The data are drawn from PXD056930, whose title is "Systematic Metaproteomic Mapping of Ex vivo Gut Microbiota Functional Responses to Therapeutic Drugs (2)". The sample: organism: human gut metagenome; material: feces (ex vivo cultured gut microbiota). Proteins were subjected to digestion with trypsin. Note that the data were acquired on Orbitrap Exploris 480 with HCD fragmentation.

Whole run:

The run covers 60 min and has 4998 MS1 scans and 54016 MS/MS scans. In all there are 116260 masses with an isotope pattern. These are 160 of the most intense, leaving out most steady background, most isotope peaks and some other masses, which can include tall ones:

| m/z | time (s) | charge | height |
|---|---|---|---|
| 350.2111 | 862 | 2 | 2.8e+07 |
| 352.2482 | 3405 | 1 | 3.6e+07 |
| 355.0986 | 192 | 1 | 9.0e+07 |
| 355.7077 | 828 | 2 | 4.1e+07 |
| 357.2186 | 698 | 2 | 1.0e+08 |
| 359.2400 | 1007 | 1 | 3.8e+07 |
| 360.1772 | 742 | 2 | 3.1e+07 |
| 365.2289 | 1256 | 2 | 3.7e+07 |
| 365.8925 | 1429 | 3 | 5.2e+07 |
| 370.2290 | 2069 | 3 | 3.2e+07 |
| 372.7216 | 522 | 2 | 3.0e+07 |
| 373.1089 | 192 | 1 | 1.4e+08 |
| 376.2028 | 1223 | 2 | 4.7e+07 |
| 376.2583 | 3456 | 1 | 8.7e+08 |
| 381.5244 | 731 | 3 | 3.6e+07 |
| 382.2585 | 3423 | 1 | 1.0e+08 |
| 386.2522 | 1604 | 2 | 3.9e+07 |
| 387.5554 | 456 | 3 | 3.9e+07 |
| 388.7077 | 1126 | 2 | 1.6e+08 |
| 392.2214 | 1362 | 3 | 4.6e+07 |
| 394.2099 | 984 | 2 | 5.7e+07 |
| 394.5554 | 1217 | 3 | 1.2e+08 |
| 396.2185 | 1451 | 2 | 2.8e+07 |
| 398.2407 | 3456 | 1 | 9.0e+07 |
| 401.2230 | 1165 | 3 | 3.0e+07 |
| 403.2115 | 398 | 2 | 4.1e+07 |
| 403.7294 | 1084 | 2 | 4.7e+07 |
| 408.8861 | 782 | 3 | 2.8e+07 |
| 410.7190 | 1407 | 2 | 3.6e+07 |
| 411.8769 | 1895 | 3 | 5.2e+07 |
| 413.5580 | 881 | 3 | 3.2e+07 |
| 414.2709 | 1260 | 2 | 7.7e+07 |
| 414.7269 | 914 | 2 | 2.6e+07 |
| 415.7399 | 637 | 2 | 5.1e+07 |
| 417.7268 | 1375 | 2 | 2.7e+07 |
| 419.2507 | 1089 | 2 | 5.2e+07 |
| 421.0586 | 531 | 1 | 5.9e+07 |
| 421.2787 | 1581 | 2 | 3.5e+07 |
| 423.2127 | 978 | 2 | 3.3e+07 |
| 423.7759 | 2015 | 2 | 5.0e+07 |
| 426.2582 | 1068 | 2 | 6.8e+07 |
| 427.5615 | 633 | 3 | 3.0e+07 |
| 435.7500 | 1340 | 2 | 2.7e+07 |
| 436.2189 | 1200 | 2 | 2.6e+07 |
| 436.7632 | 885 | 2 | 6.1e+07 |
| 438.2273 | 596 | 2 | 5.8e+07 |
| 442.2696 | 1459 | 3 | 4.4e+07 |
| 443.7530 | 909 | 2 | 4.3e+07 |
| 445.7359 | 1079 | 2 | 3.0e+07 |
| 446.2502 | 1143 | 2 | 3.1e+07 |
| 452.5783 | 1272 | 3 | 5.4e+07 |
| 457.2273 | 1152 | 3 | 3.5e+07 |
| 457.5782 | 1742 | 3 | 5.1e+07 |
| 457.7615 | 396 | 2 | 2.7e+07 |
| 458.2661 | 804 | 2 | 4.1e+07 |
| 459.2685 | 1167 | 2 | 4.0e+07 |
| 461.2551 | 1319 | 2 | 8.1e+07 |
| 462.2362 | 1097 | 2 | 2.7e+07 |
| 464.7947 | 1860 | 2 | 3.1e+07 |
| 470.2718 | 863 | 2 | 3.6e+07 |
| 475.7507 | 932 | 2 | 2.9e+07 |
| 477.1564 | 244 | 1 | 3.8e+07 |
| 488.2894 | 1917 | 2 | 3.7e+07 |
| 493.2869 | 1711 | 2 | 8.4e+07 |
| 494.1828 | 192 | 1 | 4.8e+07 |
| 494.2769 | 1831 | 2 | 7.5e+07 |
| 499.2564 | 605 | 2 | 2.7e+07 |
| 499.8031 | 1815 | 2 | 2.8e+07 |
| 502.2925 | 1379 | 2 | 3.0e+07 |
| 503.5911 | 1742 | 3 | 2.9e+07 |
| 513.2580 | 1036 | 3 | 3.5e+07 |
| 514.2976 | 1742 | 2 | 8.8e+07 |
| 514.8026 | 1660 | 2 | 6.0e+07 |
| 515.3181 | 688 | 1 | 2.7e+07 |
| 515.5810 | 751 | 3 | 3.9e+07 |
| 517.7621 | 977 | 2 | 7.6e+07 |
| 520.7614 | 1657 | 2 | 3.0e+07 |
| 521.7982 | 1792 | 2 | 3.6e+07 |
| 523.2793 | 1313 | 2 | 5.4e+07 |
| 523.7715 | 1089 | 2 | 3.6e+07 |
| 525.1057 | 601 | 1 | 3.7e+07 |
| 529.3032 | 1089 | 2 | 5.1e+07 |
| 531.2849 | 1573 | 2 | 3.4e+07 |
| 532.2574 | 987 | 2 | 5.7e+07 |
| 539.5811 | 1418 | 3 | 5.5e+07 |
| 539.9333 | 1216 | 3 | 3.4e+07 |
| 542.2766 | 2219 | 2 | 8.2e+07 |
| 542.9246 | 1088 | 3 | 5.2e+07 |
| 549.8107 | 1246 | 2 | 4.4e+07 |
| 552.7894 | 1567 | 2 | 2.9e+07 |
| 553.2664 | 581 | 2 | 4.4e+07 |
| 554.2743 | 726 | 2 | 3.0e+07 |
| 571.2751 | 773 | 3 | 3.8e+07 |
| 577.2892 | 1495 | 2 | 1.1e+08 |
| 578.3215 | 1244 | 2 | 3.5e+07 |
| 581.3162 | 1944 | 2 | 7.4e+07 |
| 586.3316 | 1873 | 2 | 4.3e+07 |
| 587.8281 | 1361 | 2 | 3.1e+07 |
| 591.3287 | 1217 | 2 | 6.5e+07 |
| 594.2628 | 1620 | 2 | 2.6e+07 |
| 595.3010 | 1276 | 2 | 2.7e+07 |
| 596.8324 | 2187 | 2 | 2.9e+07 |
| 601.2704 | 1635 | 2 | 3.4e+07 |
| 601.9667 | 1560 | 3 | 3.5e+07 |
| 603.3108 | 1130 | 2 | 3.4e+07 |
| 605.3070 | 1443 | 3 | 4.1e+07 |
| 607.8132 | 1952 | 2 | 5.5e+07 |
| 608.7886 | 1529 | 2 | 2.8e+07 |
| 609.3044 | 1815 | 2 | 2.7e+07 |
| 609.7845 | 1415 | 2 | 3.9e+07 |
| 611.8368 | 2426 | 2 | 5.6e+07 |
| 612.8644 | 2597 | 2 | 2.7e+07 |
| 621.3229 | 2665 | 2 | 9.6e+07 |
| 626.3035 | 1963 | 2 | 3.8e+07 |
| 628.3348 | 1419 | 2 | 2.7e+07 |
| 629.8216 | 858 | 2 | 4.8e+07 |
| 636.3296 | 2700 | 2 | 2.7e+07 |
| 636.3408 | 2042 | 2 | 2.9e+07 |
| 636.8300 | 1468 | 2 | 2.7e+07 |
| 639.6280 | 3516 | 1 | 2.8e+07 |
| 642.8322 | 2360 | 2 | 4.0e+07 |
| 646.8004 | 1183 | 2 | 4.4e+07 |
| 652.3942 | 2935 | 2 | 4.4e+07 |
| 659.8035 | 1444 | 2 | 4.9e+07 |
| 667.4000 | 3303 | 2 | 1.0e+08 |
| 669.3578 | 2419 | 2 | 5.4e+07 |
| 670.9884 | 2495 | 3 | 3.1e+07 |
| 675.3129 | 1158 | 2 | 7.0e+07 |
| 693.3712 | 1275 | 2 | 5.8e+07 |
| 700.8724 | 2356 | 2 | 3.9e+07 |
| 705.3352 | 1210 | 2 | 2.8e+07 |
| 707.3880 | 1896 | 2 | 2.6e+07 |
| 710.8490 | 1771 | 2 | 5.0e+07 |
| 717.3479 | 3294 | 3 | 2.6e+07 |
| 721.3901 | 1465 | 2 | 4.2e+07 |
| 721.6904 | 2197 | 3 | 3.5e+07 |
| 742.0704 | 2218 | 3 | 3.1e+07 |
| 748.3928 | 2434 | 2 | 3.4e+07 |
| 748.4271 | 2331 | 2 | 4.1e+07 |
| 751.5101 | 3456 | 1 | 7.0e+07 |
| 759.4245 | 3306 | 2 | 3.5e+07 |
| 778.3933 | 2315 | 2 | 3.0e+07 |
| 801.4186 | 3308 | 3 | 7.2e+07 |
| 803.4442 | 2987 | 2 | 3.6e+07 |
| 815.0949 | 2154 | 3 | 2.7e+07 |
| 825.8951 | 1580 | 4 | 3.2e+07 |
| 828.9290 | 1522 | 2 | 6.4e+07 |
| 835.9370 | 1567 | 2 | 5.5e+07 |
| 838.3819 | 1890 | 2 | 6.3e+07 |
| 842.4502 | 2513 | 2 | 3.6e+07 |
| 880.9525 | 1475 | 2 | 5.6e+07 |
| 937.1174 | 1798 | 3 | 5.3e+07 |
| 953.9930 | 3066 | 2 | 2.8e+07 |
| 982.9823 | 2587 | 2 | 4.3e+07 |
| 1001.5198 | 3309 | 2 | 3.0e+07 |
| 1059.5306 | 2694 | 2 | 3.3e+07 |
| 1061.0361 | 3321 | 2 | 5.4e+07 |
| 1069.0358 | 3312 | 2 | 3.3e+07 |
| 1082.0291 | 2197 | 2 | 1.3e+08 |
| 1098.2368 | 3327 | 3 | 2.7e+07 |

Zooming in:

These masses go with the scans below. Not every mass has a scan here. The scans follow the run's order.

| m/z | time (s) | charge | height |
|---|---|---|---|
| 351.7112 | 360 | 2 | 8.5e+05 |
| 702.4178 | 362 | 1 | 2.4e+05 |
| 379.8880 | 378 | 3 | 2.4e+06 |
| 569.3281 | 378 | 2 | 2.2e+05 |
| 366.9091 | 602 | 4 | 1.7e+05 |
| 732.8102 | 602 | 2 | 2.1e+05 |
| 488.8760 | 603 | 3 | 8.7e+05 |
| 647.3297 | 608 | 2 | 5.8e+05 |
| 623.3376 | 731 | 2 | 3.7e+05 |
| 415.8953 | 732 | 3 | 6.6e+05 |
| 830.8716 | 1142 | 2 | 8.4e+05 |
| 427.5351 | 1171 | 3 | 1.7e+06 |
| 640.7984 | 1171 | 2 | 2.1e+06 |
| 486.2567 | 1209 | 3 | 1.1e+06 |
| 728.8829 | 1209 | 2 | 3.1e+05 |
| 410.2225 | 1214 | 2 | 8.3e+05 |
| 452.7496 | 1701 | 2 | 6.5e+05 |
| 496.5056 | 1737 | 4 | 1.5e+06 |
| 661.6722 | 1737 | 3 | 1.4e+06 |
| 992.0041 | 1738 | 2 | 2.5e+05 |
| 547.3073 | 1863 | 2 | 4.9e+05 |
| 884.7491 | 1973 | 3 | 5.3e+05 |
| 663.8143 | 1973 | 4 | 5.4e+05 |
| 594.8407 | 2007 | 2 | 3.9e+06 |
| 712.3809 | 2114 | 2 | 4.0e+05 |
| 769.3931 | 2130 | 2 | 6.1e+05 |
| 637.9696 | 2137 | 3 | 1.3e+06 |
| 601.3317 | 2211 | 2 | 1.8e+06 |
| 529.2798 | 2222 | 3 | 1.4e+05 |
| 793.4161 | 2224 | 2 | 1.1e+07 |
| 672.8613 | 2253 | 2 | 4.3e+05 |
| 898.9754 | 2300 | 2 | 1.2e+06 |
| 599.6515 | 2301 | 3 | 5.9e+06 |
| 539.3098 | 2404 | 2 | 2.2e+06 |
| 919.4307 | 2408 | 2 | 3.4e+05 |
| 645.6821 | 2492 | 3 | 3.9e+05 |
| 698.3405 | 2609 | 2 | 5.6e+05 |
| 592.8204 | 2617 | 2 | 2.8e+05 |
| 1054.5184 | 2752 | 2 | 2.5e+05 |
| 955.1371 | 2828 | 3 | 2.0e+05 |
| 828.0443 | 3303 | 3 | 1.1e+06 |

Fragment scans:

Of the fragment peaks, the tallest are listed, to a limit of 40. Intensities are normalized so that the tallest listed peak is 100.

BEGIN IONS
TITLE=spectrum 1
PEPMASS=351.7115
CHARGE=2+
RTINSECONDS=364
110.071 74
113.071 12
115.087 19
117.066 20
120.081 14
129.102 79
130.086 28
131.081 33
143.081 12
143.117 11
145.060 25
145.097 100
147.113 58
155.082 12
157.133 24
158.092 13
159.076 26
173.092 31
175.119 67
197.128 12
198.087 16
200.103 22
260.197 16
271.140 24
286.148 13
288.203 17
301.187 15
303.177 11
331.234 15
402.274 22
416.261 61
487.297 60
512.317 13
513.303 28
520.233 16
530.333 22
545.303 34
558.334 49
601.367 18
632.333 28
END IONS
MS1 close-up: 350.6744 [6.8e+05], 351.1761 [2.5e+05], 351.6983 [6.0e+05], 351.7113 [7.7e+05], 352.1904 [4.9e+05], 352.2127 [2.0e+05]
Plausible peptides: {"TAQAALK": 0.99}
Ion assignments:
y(1) 147.11
y(2) 260.20
y(3) 331.23
y(4) 402.27
y(5) 530.33
y(6) 601.37
y(6)(2+) 301.19
b(2) 173.09
y(1)-H2O 129.10
y(1)-NH3 130.09
y(5)-NH3 513.30
b(2)-H2O 155.08
a(2) 145.10
internal AQA 271.14

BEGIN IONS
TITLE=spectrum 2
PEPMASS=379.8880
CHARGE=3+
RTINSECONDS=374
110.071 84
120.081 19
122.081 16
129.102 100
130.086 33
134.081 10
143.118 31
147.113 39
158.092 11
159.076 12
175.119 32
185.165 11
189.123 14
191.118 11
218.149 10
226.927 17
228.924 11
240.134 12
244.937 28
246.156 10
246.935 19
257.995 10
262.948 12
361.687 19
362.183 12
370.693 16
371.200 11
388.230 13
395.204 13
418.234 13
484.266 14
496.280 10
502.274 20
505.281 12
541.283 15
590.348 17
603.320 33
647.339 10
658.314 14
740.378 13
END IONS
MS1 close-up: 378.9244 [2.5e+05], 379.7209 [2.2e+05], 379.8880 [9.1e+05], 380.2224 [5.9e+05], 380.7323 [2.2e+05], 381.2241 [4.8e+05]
Plausible peptides: {"KGVLHTNAAAR": 0.99}
Ion assignments:
y(1) 175.12
y(2) 246.16
y(4) 388.23
y(5) 502.27
y(6) 603.32
y(7) 740.38
y(7)(2+) 370.69
y(10)(2+) 505.28
y(1)-NH3 158.09
y(4)-NH3 371.20
y(7)-H2O(2+) 361.69
y(7)-NH3(2+) 362.18
y(8)-H2O(2+) 418.23
y(10)-H2O(2+) 496.28
imm(H) 110.07

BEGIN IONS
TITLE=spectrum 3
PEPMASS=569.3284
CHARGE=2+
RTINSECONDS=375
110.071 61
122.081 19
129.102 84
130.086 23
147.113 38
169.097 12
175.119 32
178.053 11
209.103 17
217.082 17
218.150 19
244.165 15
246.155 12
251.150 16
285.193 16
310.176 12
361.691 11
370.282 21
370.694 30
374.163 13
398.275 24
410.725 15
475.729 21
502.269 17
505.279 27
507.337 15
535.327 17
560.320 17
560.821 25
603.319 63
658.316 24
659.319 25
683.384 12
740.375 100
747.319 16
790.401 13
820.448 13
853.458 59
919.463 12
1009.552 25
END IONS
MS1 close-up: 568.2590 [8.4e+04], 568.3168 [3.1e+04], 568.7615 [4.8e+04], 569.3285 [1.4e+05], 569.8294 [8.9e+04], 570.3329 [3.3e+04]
Same neutral mass as scan 2, at another charge and at about the same time. Recurring here: scan 2's y(1), y(2), y(5), y(6), y(7), y(7)(2+) and y(10)(2+).
Plausible peptides: {"KGVLHTNAAAR": 0.99}
Ion assignments:
y(1) 175.12
y(2) 246.16
y(5) 502.27
y(6) 603.32
y(7) 740.38
y(7)(2+) 370.69
y(8) 853.46
y(10) 1009.55
y(10)(2+) 505.28
b(3) 285.19
b(4) 398.28
b(5) 535.33
y(7)-H2O(2+) 361.69
b(2)-NH3 169.10
b(6)-NH3(2+) 310.18
a(4) 370.28
a(5) 507.34
precursor-H2O(2+) 560.32
precursor-NH3(2+) 560.82
internal LH 251.15
imm(H) 110.07

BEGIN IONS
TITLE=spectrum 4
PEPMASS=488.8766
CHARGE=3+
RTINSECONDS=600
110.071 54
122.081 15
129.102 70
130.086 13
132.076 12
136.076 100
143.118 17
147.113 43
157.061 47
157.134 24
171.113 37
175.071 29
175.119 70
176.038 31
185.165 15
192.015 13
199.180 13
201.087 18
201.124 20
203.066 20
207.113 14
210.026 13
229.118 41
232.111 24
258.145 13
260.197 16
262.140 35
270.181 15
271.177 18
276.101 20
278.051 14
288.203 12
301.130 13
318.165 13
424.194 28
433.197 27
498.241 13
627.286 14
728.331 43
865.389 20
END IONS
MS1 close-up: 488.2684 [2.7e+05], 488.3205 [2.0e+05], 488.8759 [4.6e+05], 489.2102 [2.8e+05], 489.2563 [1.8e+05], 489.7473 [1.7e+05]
Plausible peptides: {"SDYAYHTEAHDR": 0.99}
Ion assignments:
y(1) 175.12
y(4) 498.24
y(5) 627.29
y(6) 728.33
y(7) 865.39
y(7)(2+) 433.20
b(2) 203.07
y(7)-H2O(2+) 424.19
a(2) 175.07
imm(H) 110.07
imm(Y) 136.08

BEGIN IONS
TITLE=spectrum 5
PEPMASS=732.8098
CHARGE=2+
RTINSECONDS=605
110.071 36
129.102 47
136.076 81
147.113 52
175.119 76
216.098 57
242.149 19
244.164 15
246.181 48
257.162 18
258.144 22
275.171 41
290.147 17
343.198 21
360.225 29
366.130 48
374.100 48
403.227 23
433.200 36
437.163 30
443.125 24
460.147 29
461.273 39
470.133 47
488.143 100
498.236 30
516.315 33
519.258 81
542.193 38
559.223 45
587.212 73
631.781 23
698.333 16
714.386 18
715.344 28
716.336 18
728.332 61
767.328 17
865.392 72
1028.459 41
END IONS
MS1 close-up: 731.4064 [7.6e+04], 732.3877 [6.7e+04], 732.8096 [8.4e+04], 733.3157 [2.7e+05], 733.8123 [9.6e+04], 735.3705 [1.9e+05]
The same neutral mass as scan 4, in a different charge state and at about the same time. The peaks in common include that scan's y(1), y(6), y(7) and y(7)(2+).
Plausible peptides: {"SDYAYHTEAHDR": 0.99}
Ion assignments:
y(1) 175.12
y(2) 290.15
y(6) 728.33
y(7) 865.39
y(7)(2+) 433.20
y(8) 1028.46
y(10)(2+) 631.78
b(3) 366.13
b(4) 437.16
imm(H) 110.07
imm(Y) 136.08

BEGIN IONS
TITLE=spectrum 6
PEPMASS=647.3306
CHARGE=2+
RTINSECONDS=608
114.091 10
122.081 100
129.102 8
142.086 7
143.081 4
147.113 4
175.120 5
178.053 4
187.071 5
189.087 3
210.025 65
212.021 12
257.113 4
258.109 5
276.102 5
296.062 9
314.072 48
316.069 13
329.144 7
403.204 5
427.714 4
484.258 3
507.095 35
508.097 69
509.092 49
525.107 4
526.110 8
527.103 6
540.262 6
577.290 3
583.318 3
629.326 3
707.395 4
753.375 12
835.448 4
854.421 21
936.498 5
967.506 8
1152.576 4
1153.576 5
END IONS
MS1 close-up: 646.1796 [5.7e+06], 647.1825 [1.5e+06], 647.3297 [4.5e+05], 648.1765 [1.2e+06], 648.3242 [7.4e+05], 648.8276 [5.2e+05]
Plausible peptides: {"[Acetyl]-VDTTQTTTEKK": 0.90}
Ion assignments:
y(1) 147.11
y(6) 707.40
y(7) 835.45
y(8) 936.50
y(10) 1152.58
b(1) 142.09
b(2) 257.11
y(1)-H2O 129.10
a(1) 114.09
y(10) isotope 1153.58

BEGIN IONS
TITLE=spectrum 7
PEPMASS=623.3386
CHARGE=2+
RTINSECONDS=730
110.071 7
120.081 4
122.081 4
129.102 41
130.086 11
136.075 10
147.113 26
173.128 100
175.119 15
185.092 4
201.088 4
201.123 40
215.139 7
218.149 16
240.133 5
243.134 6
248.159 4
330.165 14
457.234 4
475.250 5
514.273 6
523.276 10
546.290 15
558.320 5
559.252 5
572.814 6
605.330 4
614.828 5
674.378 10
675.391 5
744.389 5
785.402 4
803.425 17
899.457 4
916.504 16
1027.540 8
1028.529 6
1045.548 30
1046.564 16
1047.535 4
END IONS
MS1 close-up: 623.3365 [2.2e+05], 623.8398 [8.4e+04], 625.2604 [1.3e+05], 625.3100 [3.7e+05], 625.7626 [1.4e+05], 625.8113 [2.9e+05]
Plausible peptides: {"TVELEKAQEAK": 0.99}
Ion assignments:
y(1) 147.11
y(2) 218.15
y(4) 475.25
y(5) 546.29
y(6) 674.38
y(7) 803.43
y(8) 916.50
y(9) 1045.55
y(9)(2+) 523.28
y(10)(2+) 572.81
b(2) 201.12
b(3) 330.17
b(9) 1028.53
y(1)-H2O 129.10
y(1)-NH3 130.09
y(4)-H2O 457.23
y(9)-H2O 1027.54
y(9)-H2O(2+) 514.27
a(2) 173.13
precursor-NH3(2+) 614.83
internal EA 201.09
internal EL-CO 215.14
internal EL 243.13

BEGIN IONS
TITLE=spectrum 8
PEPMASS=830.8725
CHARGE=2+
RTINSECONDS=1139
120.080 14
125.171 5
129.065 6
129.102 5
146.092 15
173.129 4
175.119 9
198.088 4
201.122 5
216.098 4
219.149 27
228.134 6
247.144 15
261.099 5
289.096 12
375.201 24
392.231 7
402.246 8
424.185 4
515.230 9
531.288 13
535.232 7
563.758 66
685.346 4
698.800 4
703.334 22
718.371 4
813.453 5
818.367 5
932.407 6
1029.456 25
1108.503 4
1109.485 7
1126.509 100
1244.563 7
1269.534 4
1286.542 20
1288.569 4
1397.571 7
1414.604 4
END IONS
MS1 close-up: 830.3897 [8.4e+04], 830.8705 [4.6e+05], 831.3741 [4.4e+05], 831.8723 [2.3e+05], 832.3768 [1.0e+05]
Plausible peptides: {"FVQC[Carbamidomethyl]PPNDGDEGAVR": 0.99}
Ion assignments:
y(1) 175.12
y(4) 402.25
y(5) 531.29
y(7) 703.33
y(8) 818.37
y(9) 932.41
y(10) 1029.46
y(10)(2+) 515.23
y(11) 1126.51
y(11)(2+) 563.76
y(12) 1286.54
y(13) 1414.60
b(2) 247.14
b(3) 375.20
b(4) 535.23
y(11)-H2O 1108.50
y(11)-NH3 1109.49
y(13)-NH3 1397.57
y(13)-H2O(2+) 698.80
a(2) 219.15
internal GA 129.07
internal VQ 228.13
internal QC[Carbamidomethyl]-CO 261.10
internal QC[Carbamidomethyl] 289.10
internal PPND 424.19
imm(F) 120.08

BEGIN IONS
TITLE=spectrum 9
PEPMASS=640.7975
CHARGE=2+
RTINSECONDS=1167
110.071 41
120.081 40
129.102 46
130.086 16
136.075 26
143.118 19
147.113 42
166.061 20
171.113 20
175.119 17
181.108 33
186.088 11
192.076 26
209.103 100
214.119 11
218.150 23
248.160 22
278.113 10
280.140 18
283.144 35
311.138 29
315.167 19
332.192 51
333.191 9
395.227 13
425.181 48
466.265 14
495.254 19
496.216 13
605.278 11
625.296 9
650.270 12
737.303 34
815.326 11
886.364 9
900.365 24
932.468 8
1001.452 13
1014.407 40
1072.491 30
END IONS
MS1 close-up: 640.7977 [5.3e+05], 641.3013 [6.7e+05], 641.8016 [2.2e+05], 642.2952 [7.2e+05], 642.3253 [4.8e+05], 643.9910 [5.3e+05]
Plausible peptides: {"AHANEYEAFTK": 0.99}
Ion assignments:
y(1) 147.11
y(2) 248.16
y(3) 395.23
y(4) 466.27
y(8) 1001.45
y(9) 1072.49
y(10)(2+) 605.28
b(2) 209.10
b(3) 280.14
b(7) 815.33
b(8) 886.36
y(1)-H2O 129.10
y(1)-NH3 130.09
a(2) 181.11
internal AN 186.09
imm(H) 110.07
imm(F) 120.08
imm(Y) 136.08

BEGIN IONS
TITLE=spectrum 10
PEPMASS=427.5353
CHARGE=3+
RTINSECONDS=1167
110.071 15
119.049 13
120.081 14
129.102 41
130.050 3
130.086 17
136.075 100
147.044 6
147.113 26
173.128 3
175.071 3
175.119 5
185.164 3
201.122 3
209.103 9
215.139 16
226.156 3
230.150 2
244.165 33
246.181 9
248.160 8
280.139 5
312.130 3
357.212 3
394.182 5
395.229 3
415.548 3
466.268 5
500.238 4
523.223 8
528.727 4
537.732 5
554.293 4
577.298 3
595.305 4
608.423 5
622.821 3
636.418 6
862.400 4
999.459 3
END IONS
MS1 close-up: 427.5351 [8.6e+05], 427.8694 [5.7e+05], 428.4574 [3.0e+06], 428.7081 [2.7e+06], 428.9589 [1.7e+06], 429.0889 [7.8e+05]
The same neutral mass as scan 9, at another charge and at about the same time. Shared peaks include that scan's b(2), b(3), y(1), y(2), y(3) and y(4).
Plausible peptides: {"AHANEYEAFTK": 0.99}
Ion assignments:
y(1) 147.11
y(2) 248.16
y(3) 395.23
y(4) 466.27
y(5) 595.31
b(2) 209.10
b(3) 280.14
b(4) 394.18
b(5) 523.22
y(1)-H2O 129.10
y(1)-NH3 130.09
y(2)-H2O 230.15
y(5)-H2O 577.30
imm(H) 110.07
imm(F) 120.08
imm(Y) 136.08

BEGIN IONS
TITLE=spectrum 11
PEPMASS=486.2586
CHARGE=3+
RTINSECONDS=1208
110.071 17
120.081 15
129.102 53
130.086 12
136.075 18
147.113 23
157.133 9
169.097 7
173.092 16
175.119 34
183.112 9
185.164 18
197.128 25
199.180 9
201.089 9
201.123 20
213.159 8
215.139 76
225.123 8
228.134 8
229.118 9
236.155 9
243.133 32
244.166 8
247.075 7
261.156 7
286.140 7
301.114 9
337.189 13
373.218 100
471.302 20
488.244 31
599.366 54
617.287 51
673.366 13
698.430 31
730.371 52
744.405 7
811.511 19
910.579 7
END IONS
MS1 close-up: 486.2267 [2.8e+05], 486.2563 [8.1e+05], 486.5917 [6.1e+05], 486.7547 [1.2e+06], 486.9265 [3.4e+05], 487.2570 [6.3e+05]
Plausible peptides: {"MDNGEVLVGAPAKR": 0.99}
Ion assignments:
y(1) 175.12
y(4) 471.30
y(4)(2+) 236.16
y(6) 599.37
y(7) 698.43
y(8) 811.51
y(9) 910.58
b(2) 247.08
internal VGA 228.13
internal GEV 286.14
internal NGE 301.11

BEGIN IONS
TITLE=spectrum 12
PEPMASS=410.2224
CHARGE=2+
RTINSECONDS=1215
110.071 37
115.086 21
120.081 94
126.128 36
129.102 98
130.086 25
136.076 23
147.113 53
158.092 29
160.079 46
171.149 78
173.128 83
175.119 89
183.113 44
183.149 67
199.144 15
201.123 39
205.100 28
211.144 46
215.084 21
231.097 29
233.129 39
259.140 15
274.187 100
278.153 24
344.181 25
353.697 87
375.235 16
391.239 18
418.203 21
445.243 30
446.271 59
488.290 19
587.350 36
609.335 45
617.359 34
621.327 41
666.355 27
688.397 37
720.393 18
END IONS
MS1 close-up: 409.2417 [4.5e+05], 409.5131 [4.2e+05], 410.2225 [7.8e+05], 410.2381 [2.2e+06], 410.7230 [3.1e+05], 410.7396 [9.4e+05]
Plausible peptides: {"MTVVDVR": 0.99}
Ion assignments:
y(1) 175.12
y(2) 274.19
y(5) 587.35
y(6) 688.40
y(1)-NH3 158.09
b(2)-H2O 215.08
a(2) 205.10

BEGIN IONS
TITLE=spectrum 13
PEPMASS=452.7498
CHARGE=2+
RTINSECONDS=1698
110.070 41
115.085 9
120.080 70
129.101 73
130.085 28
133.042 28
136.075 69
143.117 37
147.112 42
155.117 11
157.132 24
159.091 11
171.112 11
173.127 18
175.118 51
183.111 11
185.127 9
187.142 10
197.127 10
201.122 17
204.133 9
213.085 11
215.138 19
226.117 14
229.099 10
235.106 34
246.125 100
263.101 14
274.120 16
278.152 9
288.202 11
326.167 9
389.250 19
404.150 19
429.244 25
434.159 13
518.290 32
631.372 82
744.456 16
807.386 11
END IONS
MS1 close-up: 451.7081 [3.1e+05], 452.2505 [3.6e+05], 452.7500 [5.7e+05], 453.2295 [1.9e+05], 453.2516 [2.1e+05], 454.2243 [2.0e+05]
Plausible peptides: {"C[Carbamidomethyl]LLETIR": 0.95}
Ion assignments:
y(1) 175.12
y(2) 288.20
y(3) 389.25
y(4) 518.29
y(5) 631.37
y(6) 744.46
b(2) 274.12
a(1) 133.04
a(2) 246.13

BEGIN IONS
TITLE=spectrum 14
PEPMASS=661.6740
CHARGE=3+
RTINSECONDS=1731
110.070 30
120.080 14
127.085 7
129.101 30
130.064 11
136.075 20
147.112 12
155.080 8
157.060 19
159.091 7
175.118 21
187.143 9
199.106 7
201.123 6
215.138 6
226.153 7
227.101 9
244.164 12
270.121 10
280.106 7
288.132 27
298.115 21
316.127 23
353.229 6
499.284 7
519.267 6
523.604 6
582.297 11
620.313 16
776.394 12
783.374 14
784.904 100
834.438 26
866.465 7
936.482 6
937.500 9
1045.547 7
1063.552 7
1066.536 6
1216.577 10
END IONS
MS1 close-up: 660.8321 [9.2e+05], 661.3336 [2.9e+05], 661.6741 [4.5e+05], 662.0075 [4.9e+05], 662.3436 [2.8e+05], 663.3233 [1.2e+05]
Plausible peptides: {"EWVPVRPAQHYTMGGVR": 0.99}
Ion assignments:
y(1) 175.12
y(5) 519.27
y(6) 620.31
y(7) 783.37
y(11) 1216.58
y(14)(2+) 784.90
y(14)(3+) 523.60
y(15)(2+) 834.44
b(2) 316.13
b(9) 1063.55
y(14)-NH3(2+) 776.39
b(2)-H2O 298.12
b(9)-H2O 1045.55
a(2) 288.13
internal PVR 353.23
imm(H) 110.07
imm(Y) 136.08
imm(W) 159.09

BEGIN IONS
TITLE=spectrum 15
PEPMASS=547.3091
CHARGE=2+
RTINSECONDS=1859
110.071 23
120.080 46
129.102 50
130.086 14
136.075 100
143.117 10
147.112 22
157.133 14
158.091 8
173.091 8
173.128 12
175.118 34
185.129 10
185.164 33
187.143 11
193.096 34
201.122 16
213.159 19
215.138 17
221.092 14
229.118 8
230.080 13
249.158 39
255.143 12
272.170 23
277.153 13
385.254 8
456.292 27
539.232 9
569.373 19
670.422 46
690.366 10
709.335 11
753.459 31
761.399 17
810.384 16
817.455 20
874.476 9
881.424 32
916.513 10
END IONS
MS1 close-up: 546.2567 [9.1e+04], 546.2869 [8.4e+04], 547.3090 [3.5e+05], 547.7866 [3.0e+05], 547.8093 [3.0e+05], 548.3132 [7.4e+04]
Plausible peptides: {"IYM[Oxidation]TLAIPR": 0.99}
Ion assignments:
y(1) 175.12
y(2) 272.17
y(3) 385.25
y(4) 456.29
y(5) 569.37
y(6) 670.42
y(7) 817.46
b(2) 277.15
y(1)-NH3 158.09
y(2)-NH3 255.14
y(7)-CH4SO 753.46
y(8)-CH4SO 916.51
a(2) 249.16
internal LA-CO 157.13
internal LA 185.13
internal TL-CO 187.14
internal TL 215.14
imm(Y) 136.08

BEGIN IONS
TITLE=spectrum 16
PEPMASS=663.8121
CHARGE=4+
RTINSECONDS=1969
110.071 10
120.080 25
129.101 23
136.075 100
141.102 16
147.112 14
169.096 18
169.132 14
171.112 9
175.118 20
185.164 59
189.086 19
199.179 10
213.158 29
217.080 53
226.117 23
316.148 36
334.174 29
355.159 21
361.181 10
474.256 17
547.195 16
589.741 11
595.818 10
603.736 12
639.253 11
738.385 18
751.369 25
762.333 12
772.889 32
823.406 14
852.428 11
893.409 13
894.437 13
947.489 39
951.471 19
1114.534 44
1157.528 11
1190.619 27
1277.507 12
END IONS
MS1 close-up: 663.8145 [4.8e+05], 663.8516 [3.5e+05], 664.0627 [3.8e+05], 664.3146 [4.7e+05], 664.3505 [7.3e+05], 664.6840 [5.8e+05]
Plausible peptides: {"SEVIPSC[Carbamidomethyl]AHEHGGC[Carbamidomethyl]LAPVNYLADR": 0.90}
Ion assignments:
y(1) 175.12
y(3) 361.18
y(6) 751.37
y(8) 947.49
b(2) 217.08
b(3) 316.15
a(2) 189.09
imm(H) 110.07
imm(Y) 136.08

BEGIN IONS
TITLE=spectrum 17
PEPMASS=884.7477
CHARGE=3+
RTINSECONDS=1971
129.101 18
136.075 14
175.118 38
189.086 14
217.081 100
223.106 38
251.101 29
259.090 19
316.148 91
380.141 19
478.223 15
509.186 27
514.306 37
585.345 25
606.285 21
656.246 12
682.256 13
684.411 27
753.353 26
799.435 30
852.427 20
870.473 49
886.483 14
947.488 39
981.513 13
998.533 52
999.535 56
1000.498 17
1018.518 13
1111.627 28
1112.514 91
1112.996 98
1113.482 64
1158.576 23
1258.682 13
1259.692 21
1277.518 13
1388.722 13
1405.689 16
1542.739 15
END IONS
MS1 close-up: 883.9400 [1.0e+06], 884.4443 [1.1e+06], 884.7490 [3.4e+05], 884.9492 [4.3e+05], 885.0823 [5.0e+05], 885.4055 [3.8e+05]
Same neutral mass as scan 16, in a different charge state and at about the same time. Shared peaks include that scan's b(2), b(3), y(1) and y(8).
Plausible peptides: {"SEVIPSC[Carbamidomethyl]AHEHGGC[Carbamidomethyl]LAPVNYLADR": 0.90}
Ion assignments:
y(1) 175.12
y(8) 947.49
y(9) 1018.52
y(13) 1405.69
y(14) 1542.74
b(2) 217.08
b(3) 316.15
a(2) 189.09
internal PSC[Carbamidomethyl]AHE 682.26
imm(Y) 136.08
Further peaks fit a co-eluting peptide: SYEEFLQADVAPNKR, 2+, precursor 883.94. Ions: b(2) 251.10, b(3) 380.14, b(4) 509.19, y(4) 514.31, y(5) 585.35, y(6) 684.41, y(7) 799.44, y(8) 870.47, y(9) 998.53, y(11) 1258.68

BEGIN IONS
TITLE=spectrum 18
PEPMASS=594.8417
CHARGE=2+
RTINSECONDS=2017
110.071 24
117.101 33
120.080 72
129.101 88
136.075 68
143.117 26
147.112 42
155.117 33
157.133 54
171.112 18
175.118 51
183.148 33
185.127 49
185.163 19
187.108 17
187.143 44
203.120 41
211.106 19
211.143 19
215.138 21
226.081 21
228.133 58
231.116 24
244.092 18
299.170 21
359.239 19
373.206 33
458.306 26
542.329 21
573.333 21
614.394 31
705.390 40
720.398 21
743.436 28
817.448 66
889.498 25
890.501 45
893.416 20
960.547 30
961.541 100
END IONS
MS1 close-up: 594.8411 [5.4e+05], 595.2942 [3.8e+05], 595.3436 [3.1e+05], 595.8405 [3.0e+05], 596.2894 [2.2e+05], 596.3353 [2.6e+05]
Plausible peptides: {"VQAFEGVVIAR": 0.99}
Ion assignments:
y(1) 175.12
y(3) 359.24
y(4) 458.31
y(6) 614.39
y(7) 743.44
y(8) 890.50
y(9) 961.54
b(2) 228.13
b(3) 299.17
b(2)-NH3 211.11
imm(F) 120.08

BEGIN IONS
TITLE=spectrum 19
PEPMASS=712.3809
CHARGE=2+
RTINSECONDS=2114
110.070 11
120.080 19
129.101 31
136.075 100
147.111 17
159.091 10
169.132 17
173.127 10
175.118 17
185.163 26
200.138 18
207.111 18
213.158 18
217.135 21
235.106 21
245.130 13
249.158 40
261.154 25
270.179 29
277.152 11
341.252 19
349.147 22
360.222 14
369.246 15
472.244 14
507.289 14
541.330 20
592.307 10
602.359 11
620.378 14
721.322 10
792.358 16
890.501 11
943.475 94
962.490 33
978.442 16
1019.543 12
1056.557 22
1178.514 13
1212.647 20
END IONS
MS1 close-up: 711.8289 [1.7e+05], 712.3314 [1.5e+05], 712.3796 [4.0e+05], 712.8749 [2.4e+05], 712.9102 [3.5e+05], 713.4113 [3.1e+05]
Plausible peptides: {"YLQENGVLFVGGK": 0.99}
Ion assignments:
y(1) 147.11
y(3) 261.15
y(4) 360.22
y(5) 507.29
y(9) 890.50
y(10) 1019.54
b(2) 277.15
y(1)-H2O 129.10
a(2) 249.16
imm(F) 120.08
imm(Y) 136.08
Further peaks fit a co-eluting peptide: LVGVIPEDQSVLR, 2+, precursor 712.91. Ions: y(1) 175.12, b(2) 213.16, b(3) 270.18, b(4) 369.25, y(5) 602.36, y(8) 943.48, y(9) 1056.56, y(11) 1212.65

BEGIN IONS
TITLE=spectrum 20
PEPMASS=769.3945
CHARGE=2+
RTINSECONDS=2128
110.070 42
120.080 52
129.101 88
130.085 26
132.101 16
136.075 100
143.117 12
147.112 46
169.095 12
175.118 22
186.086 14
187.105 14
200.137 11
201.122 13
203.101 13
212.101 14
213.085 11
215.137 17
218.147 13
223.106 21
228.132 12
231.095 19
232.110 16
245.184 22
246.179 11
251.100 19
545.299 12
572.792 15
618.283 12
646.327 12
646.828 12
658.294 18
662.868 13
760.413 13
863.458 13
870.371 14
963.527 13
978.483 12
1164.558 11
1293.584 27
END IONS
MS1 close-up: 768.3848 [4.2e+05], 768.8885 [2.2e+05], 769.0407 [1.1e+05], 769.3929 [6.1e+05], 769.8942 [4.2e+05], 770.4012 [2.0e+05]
Plausible peptides: {"YSGQTVKVDGEELL": 0.85}
Ion assignments:
y(1) 132.10
y(2) 245.18
b(2) 251.10
b(8) 863.46
b(9) 978.48
b(11) 1164.56
b(12) 1293.58
b(6)-H2O 618.28
a(2) 223.11
imm(Y) 136.08

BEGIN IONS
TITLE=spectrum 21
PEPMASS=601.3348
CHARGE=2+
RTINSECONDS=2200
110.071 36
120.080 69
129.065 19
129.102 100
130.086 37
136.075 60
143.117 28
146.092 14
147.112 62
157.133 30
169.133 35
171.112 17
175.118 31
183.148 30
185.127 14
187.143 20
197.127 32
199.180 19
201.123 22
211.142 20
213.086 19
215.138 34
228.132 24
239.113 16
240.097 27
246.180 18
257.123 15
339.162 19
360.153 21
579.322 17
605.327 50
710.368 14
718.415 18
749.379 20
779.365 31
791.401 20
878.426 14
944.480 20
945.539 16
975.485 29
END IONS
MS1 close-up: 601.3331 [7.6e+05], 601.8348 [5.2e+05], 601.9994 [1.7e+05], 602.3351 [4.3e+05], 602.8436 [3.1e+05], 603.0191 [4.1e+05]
Plausible peptides: {"QQVQLPDFVK": 0.99}
Ion assignments:
y(1) 147.11
y(2) 246.18
y(5) 605.33
y(6) 718.42
y(8) 945.54
b(2) 257.12
y(1)-H2O 129.10
y(1)-NH3 130.09
b(2)-H2O 239.11
b(2)-NH3 240.10
b(3)-NH3 339.16
b(5)-H2O 579.32
b(7)-H2O 791.40
internal PDF 360.15
imm(F) 120.08

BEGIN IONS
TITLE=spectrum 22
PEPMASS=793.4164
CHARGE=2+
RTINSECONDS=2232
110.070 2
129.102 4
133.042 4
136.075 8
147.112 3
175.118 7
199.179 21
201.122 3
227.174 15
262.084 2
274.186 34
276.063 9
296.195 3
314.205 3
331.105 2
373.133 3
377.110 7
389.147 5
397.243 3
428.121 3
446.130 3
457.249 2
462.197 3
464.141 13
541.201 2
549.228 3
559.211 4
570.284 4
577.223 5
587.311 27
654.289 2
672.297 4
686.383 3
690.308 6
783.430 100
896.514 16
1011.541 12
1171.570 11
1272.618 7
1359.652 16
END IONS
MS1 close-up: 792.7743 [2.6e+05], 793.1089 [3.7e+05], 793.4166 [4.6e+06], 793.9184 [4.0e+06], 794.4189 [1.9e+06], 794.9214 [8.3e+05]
Plausible peptides: {"LLSTC[Carbamidomethyl]DIPVPTDVR": 0.99}
Ion assignments:
y(1) 175.12
y(2) 274.19
y(5) 587.31
y(6) 686.38
y(7) 783.43
y(8) 896.51
y(9) 1011.54
y(10) 1171.57
y(11) 1272.62
y(12) 1359.65
b(2) 227.17
b(3) 314.21
b(6) 690.31
y(5)-NH3 570.28
b(3)-H2O 296.20
b(4)-H2O 397.24
b(6)-H2O 672.30
a(2) 199.18
internal LS 201.12
internal TC[Carbamidomethyl] 262.08
internal C[Carbamidomethyl]D 276.06
internal TC[Carbamidomethyl]D 377.11
internal C[Carbamidomethyl]DI 389.15
internal LSTC[Carbamidomethyl] 462.20
internal STC[Carbamidomethyl]D 464.14
imm(C(cam)) 133.04

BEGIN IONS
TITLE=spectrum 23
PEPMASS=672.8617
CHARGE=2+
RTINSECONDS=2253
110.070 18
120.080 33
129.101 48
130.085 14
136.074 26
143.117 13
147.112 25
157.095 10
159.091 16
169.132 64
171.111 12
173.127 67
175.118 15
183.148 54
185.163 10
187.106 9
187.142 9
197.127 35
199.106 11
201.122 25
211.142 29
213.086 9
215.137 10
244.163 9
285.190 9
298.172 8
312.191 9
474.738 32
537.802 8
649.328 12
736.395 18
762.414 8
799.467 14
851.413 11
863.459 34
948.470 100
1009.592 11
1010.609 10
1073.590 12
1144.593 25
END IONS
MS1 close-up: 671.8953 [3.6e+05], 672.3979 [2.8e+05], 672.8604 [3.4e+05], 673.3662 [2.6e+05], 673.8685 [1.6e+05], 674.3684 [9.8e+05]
Plausible peptides: {"SIPVPDEYVLGR": 0.99}
Ion assignments:
y(1) 175.12
y(6) 736.40
y(7) 851.41
y(8) 948.47
y(8)(2+) 474.74
y(10) 1144.59
b(2) 201.12
b(3) 298.17
a(2) 173.13
imm(Y) 136.07

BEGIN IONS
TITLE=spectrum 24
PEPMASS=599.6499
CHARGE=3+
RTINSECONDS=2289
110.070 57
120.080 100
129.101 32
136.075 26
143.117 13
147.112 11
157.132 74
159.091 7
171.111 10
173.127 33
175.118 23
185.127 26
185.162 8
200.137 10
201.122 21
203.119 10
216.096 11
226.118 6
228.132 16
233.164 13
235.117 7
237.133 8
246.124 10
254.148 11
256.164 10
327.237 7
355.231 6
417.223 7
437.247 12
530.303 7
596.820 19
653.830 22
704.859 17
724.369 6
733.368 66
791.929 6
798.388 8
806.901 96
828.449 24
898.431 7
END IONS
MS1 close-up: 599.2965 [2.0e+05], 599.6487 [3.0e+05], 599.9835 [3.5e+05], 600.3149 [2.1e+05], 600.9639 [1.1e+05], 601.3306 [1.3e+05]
Plausible peptides: {"ALFGSETRYELLNAGR": 0.90}
Ion assignments:
y(1) 175.12
y(4) 417.22
y(5) 530.30
y(10)(2+) 596.82
y(12)(2+) 704.86
y(13)(2+) 733.37
y(14)(2+) 806.90
b(2) 185.13
y(13)-H2O(2+) 724.37
y(14)-NH3(2+) 798.39
a(2) 157.13
internal LN-CO 200.14
internal LN 228.13
imm(F) 120.08
imm(Y) 136.08

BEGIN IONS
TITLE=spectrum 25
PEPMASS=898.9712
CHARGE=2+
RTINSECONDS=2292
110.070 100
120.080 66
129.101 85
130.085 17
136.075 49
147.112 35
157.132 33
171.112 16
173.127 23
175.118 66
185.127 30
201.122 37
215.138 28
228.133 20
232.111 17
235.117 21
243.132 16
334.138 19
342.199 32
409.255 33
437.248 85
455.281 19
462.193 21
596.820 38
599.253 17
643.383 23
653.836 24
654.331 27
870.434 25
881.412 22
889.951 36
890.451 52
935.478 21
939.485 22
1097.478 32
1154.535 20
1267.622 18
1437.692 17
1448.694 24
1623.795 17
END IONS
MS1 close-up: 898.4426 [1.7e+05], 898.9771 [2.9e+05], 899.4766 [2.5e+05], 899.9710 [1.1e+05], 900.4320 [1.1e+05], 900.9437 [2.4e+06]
The same neutral mass as scan 24, at another charge and at about the same time. Shared peaks include that scan's b(2), y(1) and y(10)(2+).
Plausible peptides: {"ALFGSETRYELLNAGR": 0.90}
Ion assignments:
y(1) 175.12
y(6) 643.38
y(8) 935.48
y(10)(2+) 596.82
b(2) 185.13
b(10) 1154.54
b(11) 1267.62
y(13)-NH3 1448.69
a(2) 157.13
precursor-H2O(2+) 889.95
precursor-NH3(2+) 890.45
imm(F) 120.08
imm(Y) 136.08

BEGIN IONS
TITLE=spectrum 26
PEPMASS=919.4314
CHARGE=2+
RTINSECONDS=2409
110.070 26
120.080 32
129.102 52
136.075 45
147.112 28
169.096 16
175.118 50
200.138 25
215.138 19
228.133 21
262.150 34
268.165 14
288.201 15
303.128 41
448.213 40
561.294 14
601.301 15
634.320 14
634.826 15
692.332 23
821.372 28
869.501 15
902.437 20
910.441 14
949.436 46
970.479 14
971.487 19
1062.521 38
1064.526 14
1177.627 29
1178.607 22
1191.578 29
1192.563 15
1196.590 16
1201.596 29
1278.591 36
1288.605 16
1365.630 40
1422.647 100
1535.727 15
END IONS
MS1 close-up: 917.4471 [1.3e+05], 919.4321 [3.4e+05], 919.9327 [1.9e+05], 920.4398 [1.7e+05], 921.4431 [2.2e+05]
Plausible peptides: {"TSNLGSSEIQEMIGESR": 0.99}
Ion assignments:
y(1) 175.12
y(2) 262.15
y(4) 448.21
y(5) 561.29
y(6) 692.33
y(7) 821.37
y(8) 949.44
y(9) 1062.52
y(11) 1278.59
y(12) 1365.63
y(13) 1422.65
y(14) 1535.73
b(3) 303.13
internal NL-CO 200.14
internal NL 228.13

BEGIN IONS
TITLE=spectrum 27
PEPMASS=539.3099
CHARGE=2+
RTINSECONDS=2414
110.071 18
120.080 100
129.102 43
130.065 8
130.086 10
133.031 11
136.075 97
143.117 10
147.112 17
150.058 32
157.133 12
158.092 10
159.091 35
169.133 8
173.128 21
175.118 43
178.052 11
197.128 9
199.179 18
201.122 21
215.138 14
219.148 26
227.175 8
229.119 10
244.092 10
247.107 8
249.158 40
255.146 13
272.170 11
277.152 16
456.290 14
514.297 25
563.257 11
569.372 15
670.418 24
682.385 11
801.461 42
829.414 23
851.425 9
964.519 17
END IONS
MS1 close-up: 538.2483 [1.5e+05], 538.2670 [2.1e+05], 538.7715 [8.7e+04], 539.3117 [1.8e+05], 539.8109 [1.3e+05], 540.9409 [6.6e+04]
Relative to scan 15, the neutral mass is about 16.00 Da lighter. The peaks in common include that scan's b(2), y(1), y(2), y(4), y(5) and y(6). Moved by the same mass: that scan's y(7) to 801.46.
Plausible peptides: {"IYMTLAIPR": 0.99}
Ion assignments:
y(1) 175.12
y(2) 272.17
y(4) 456.29
y(5) 569.37
y(6) 670.42
y(7) 801.46
y(8) 964.52
b(2) 277.15
y(1)-NH3 158.09
y(2)-NH3 255.15
a(2) 249.16
imm(Y) 136.08

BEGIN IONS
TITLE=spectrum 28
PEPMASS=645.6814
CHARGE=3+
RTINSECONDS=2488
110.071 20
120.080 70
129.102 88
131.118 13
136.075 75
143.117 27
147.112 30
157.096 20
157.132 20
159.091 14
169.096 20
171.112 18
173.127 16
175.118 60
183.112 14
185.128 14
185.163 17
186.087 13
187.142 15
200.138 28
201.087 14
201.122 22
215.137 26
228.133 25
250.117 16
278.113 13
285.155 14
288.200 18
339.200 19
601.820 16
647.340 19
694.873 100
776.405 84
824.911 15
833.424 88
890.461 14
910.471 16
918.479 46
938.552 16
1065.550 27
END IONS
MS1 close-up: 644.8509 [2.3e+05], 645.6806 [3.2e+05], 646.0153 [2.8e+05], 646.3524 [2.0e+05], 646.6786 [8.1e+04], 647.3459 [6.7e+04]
Plausible peptides: {"VGLNYVSC[Carbamidomethyl]SPFRVPIAR": 0.90}
Ion assignments:
y(1) 175.12
y(10)(2+) 601.82
y(12)(2+) 694.87
y(13)(2+) 776.41
y(14)(2+) 833.42
y(16)(2+) 918.48
b(2) 157.10
y(8)-NH3 938.55
y(14)-NH3(2+) 824.91
a(2) 129.10
internal GL-CO 143.12
internal IA-CO 157.13
internal GL 171.11
internal IA 185.13
internal LN-CO 200.14
internal LN 228.13
internal NY-CO 250.12
internal NY 278.11
internal GLN 285.16
imm(F) 120.08
imm(Y) 136.08

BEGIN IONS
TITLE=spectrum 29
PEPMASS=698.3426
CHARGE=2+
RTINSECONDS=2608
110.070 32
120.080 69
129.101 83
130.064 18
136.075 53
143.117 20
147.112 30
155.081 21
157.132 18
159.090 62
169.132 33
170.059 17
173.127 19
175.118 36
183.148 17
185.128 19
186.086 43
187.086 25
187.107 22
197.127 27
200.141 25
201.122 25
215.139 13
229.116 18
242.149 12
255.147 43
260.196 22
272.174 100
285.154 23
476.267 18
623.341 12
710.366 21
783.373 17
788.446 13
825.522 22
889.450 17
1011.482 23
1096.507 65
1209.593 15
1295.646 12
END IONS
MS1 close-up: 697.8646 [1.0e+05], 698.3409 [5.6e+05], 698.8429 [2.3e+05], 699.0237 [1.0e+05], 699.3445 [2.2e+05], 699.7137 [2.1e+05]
Plausible peptides: {"WIGDDVSFTDLK": 0.99}
Ion assignments:
y(1) 147.11
y(2) 260.20
y(4) 476.27
y(5) 623.34
y(6) 710.37
y(10) 1096.51
y(11) 1209.59
y(1)-H2O 129.10
a(2) 272.17
imm(F) 120.08
imm(W) 159.09

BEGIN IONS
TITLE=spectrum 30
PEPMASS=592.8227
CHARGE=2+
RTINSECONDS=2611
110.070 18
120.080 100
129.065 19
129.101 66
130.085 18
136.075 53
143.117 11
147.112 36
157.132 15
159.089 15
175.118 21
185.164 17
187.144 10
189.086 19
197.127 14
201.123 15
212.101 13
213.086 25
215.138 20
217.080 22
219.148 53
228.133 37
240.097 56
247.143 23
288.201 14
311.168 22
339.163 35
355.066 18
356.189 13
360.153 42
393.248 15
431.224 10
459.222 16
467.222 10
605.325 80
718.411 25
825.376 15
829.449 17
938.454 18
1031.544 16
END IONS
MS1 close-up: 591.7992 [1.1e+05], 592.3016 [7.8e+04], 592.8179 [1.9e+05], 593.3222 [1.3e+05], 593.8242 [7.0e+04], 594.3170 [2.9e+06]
Compared with scan 21, this peptide measures about 17.02 Da lighter. Recurring here: that scan's y(1), y(5) and y(6). Shifted by that mass: scan 21's b(2) to 240.10.
Plausible peptides: {"[Gln->pyro-Glu]-QQVQLPDFVK": 0.90}
Ion assignments:
y(1) 147.11
y(3) 393.25
y(5) 605.33
y(6) 718.41
b(2) 240.10
b(3) 339.16
b(4) 467.22
y(1)-H2O 129.10
y(1)-NH3 130.09
y(7)-NH3 829.45
a(2) 212.10
a(3) 311.17
internal PD 213.09
internal FV-CO 219.15
internal QV 228.13
internal FV 247.14
internal QVQ 356.19
internal PDF 360.15
internal PDFV 459.22
imm(F) 120.08

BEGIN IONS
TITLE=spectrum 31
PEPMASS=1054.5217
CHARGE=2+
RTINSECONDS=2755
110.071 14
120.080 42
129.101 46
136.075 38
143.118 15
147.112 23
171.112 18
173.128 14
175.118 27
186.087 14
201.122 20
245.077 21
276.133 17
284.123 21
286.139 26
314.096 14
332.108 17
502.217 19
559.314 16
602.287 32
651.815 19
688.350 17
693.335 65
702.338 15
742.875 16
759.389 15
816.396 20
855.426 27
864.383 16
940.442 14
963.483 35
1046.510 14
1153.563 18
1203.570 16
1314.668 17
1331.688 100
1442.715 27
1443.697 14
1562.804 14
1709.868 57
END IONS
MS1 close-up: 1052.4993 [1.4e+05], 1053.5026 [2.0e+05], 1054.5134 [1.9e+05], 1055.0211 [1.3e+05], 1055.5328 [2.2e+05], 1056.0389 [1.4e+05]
Plausible peptides: {"AVDESFQPTAVGFAEALNNK": 0.90}
Ion assignments:
y(1) 147.11
y(5) 559.31
y(6) 688.35
y(7) 759.39
y(9) 963.48
y(13) 1331.69
b(2) 171.11
b(3) 286.14
b(5) 502.22
y(1)-H2O 129.10
y(13)-NH3 1314.67
y(14)-NH3 1442.72
a(2) 143.12
internal GFA 276.13
internal DES-H2O 314.10
internal DES 332.11
imm(F) 120.08

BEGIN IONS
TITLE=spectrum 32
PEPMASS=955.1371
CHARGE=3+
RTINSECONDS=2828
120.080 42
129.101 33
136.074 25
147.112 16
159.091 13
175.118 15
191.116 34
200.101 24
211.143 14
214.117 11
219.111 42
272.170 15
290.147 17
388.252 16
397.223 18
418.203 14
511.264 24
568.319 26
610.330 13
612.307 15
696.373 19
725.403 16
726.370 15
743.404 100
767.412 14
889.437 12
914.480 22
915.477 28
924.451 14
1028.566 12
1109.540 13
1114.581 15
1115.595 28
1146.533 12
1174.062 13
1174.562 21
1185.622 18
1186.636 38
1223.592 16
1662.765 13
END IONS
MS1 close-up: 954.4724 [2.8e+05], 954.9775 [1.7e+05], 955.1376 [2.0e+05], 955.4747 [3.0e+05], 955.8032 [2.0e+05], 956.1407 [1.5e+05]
Plausible peptides: {"AFAQVEGNTVALC[Carbamidomethyl]DIKQEWAEN[Deamidated]GLAK": 0.85}
Ion assignments:
y(1) 147.11
y(4) 388.25
y(8) 889.44
y(10) 1146.53
y(14) 1662.77
y(20)(2+) 1109.54
y(21)(2+) 1174.06
y(22)(2+) 1223.59
b(2) 219.11
b(3) 290.15
b(4) 418.20
y(1)-H2O 129.10
a(2) 191.12
imm(F) 120.08
imm(W) 159.09
y(21)(2+) isotope 1174.56

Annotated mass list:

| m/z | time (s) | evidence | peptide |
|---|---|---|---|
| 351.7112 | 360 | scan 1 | TAQAALK |
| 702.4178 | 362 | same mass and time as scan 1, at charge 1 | TAQAALK |
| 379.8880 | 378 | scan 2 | KGVLHTNAAAR |
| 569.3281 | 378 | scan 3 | KGVLHTNAAAR |
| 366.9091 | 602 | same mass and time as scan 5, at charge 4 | SDYAYHTEAHDR |
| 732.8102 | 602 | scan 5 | SDYAYHTEAHDR |
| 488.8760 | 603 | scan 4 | SDYAYHTEAHDR |
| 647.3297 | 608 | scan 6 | [Acetyl]-VDTTQTTTEKK |
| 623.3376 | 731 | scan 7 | TVELEKAQEAK |
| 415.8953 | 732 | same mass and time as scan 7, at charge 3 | TVELEKAQEAK |
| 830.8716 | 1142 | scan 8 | FVQC[Carbamidomethyl]PPNDGDEGAVR |
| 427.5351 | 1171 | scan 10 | AHANEYEAFTK |
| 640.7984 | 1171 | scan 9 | AHANEYEAFTK |
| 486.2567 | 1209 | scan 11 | MDNGEVLVGAPAKR |
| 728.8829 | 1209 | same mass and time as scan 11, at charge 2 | MDNGEVLVGAPAKR |
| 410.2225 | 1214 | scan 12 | MTVVDVR |
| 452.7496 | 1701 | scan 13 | C[Carbamidomethyl]LLETIR |
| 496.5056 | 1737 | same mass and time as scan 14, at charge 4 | EWVPVRPAQHYTMGGVR |
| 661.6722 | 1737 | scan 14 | EWVPVRPAQHYTMGGVR |
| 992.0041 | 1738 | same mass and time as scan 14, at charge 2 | EWVPVRPAQHYTMGGVR |
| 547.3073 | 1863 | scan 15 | IYM[Oxidation]TLAIPR |
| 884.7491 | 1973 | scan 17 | SEVIPSC[Carbamidomethyl]AHEHGGC[Carbamidomethyl]LAPVNYLADR |
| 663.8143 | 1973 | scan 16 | SEVIPSC[Carbamidomethyl]AHEHGGC[Carbamidomethyl]LAPVNYLADR |
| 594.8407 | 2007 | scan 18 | VQAFEGVVIAR |
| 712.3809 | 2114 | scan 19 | YLQENGVLFVGGK |
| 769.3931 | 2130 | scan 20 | YSGQTVKVDGEELL |
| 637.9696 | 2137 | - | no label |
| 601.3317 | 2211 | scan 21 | QQVQLPDFVK |
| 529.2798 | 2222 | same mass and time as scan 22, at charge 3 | LLSTC[Carbamidomethyl]DIPVPTDVR |
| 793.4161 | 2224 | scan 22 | LLSTC[Carbamidomethyl]DIPVPTDVR |
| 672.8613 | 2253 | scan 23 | SIPVPDEYVLGR |
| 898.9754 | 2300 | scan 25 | ALFGSETRYELLNAGR |
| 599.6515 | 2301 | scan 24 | ALFGSETRYELLNAGR |
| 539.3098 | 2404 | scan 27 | IYMTLAIPR |
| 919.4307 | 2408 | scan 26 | TSNLGSSEIQEMIGESR |
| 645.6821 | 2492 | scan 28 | VGLNYVSC[Carbamidomethyl]SPFRVPIAR |
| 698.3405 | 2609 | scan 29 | WIGDDVSFTDLK |
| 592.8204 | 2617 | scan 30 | [Gln->pyro-Glu]-QQVQLPDFVK |
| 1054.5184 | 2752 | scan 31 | AVDESFQPTAVGFAEALNNK |
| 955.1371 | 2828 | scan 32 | AFAQVEGNTVALC[Carbamidomethyl]DIKQEWAEN[Deamidated]GLAK |
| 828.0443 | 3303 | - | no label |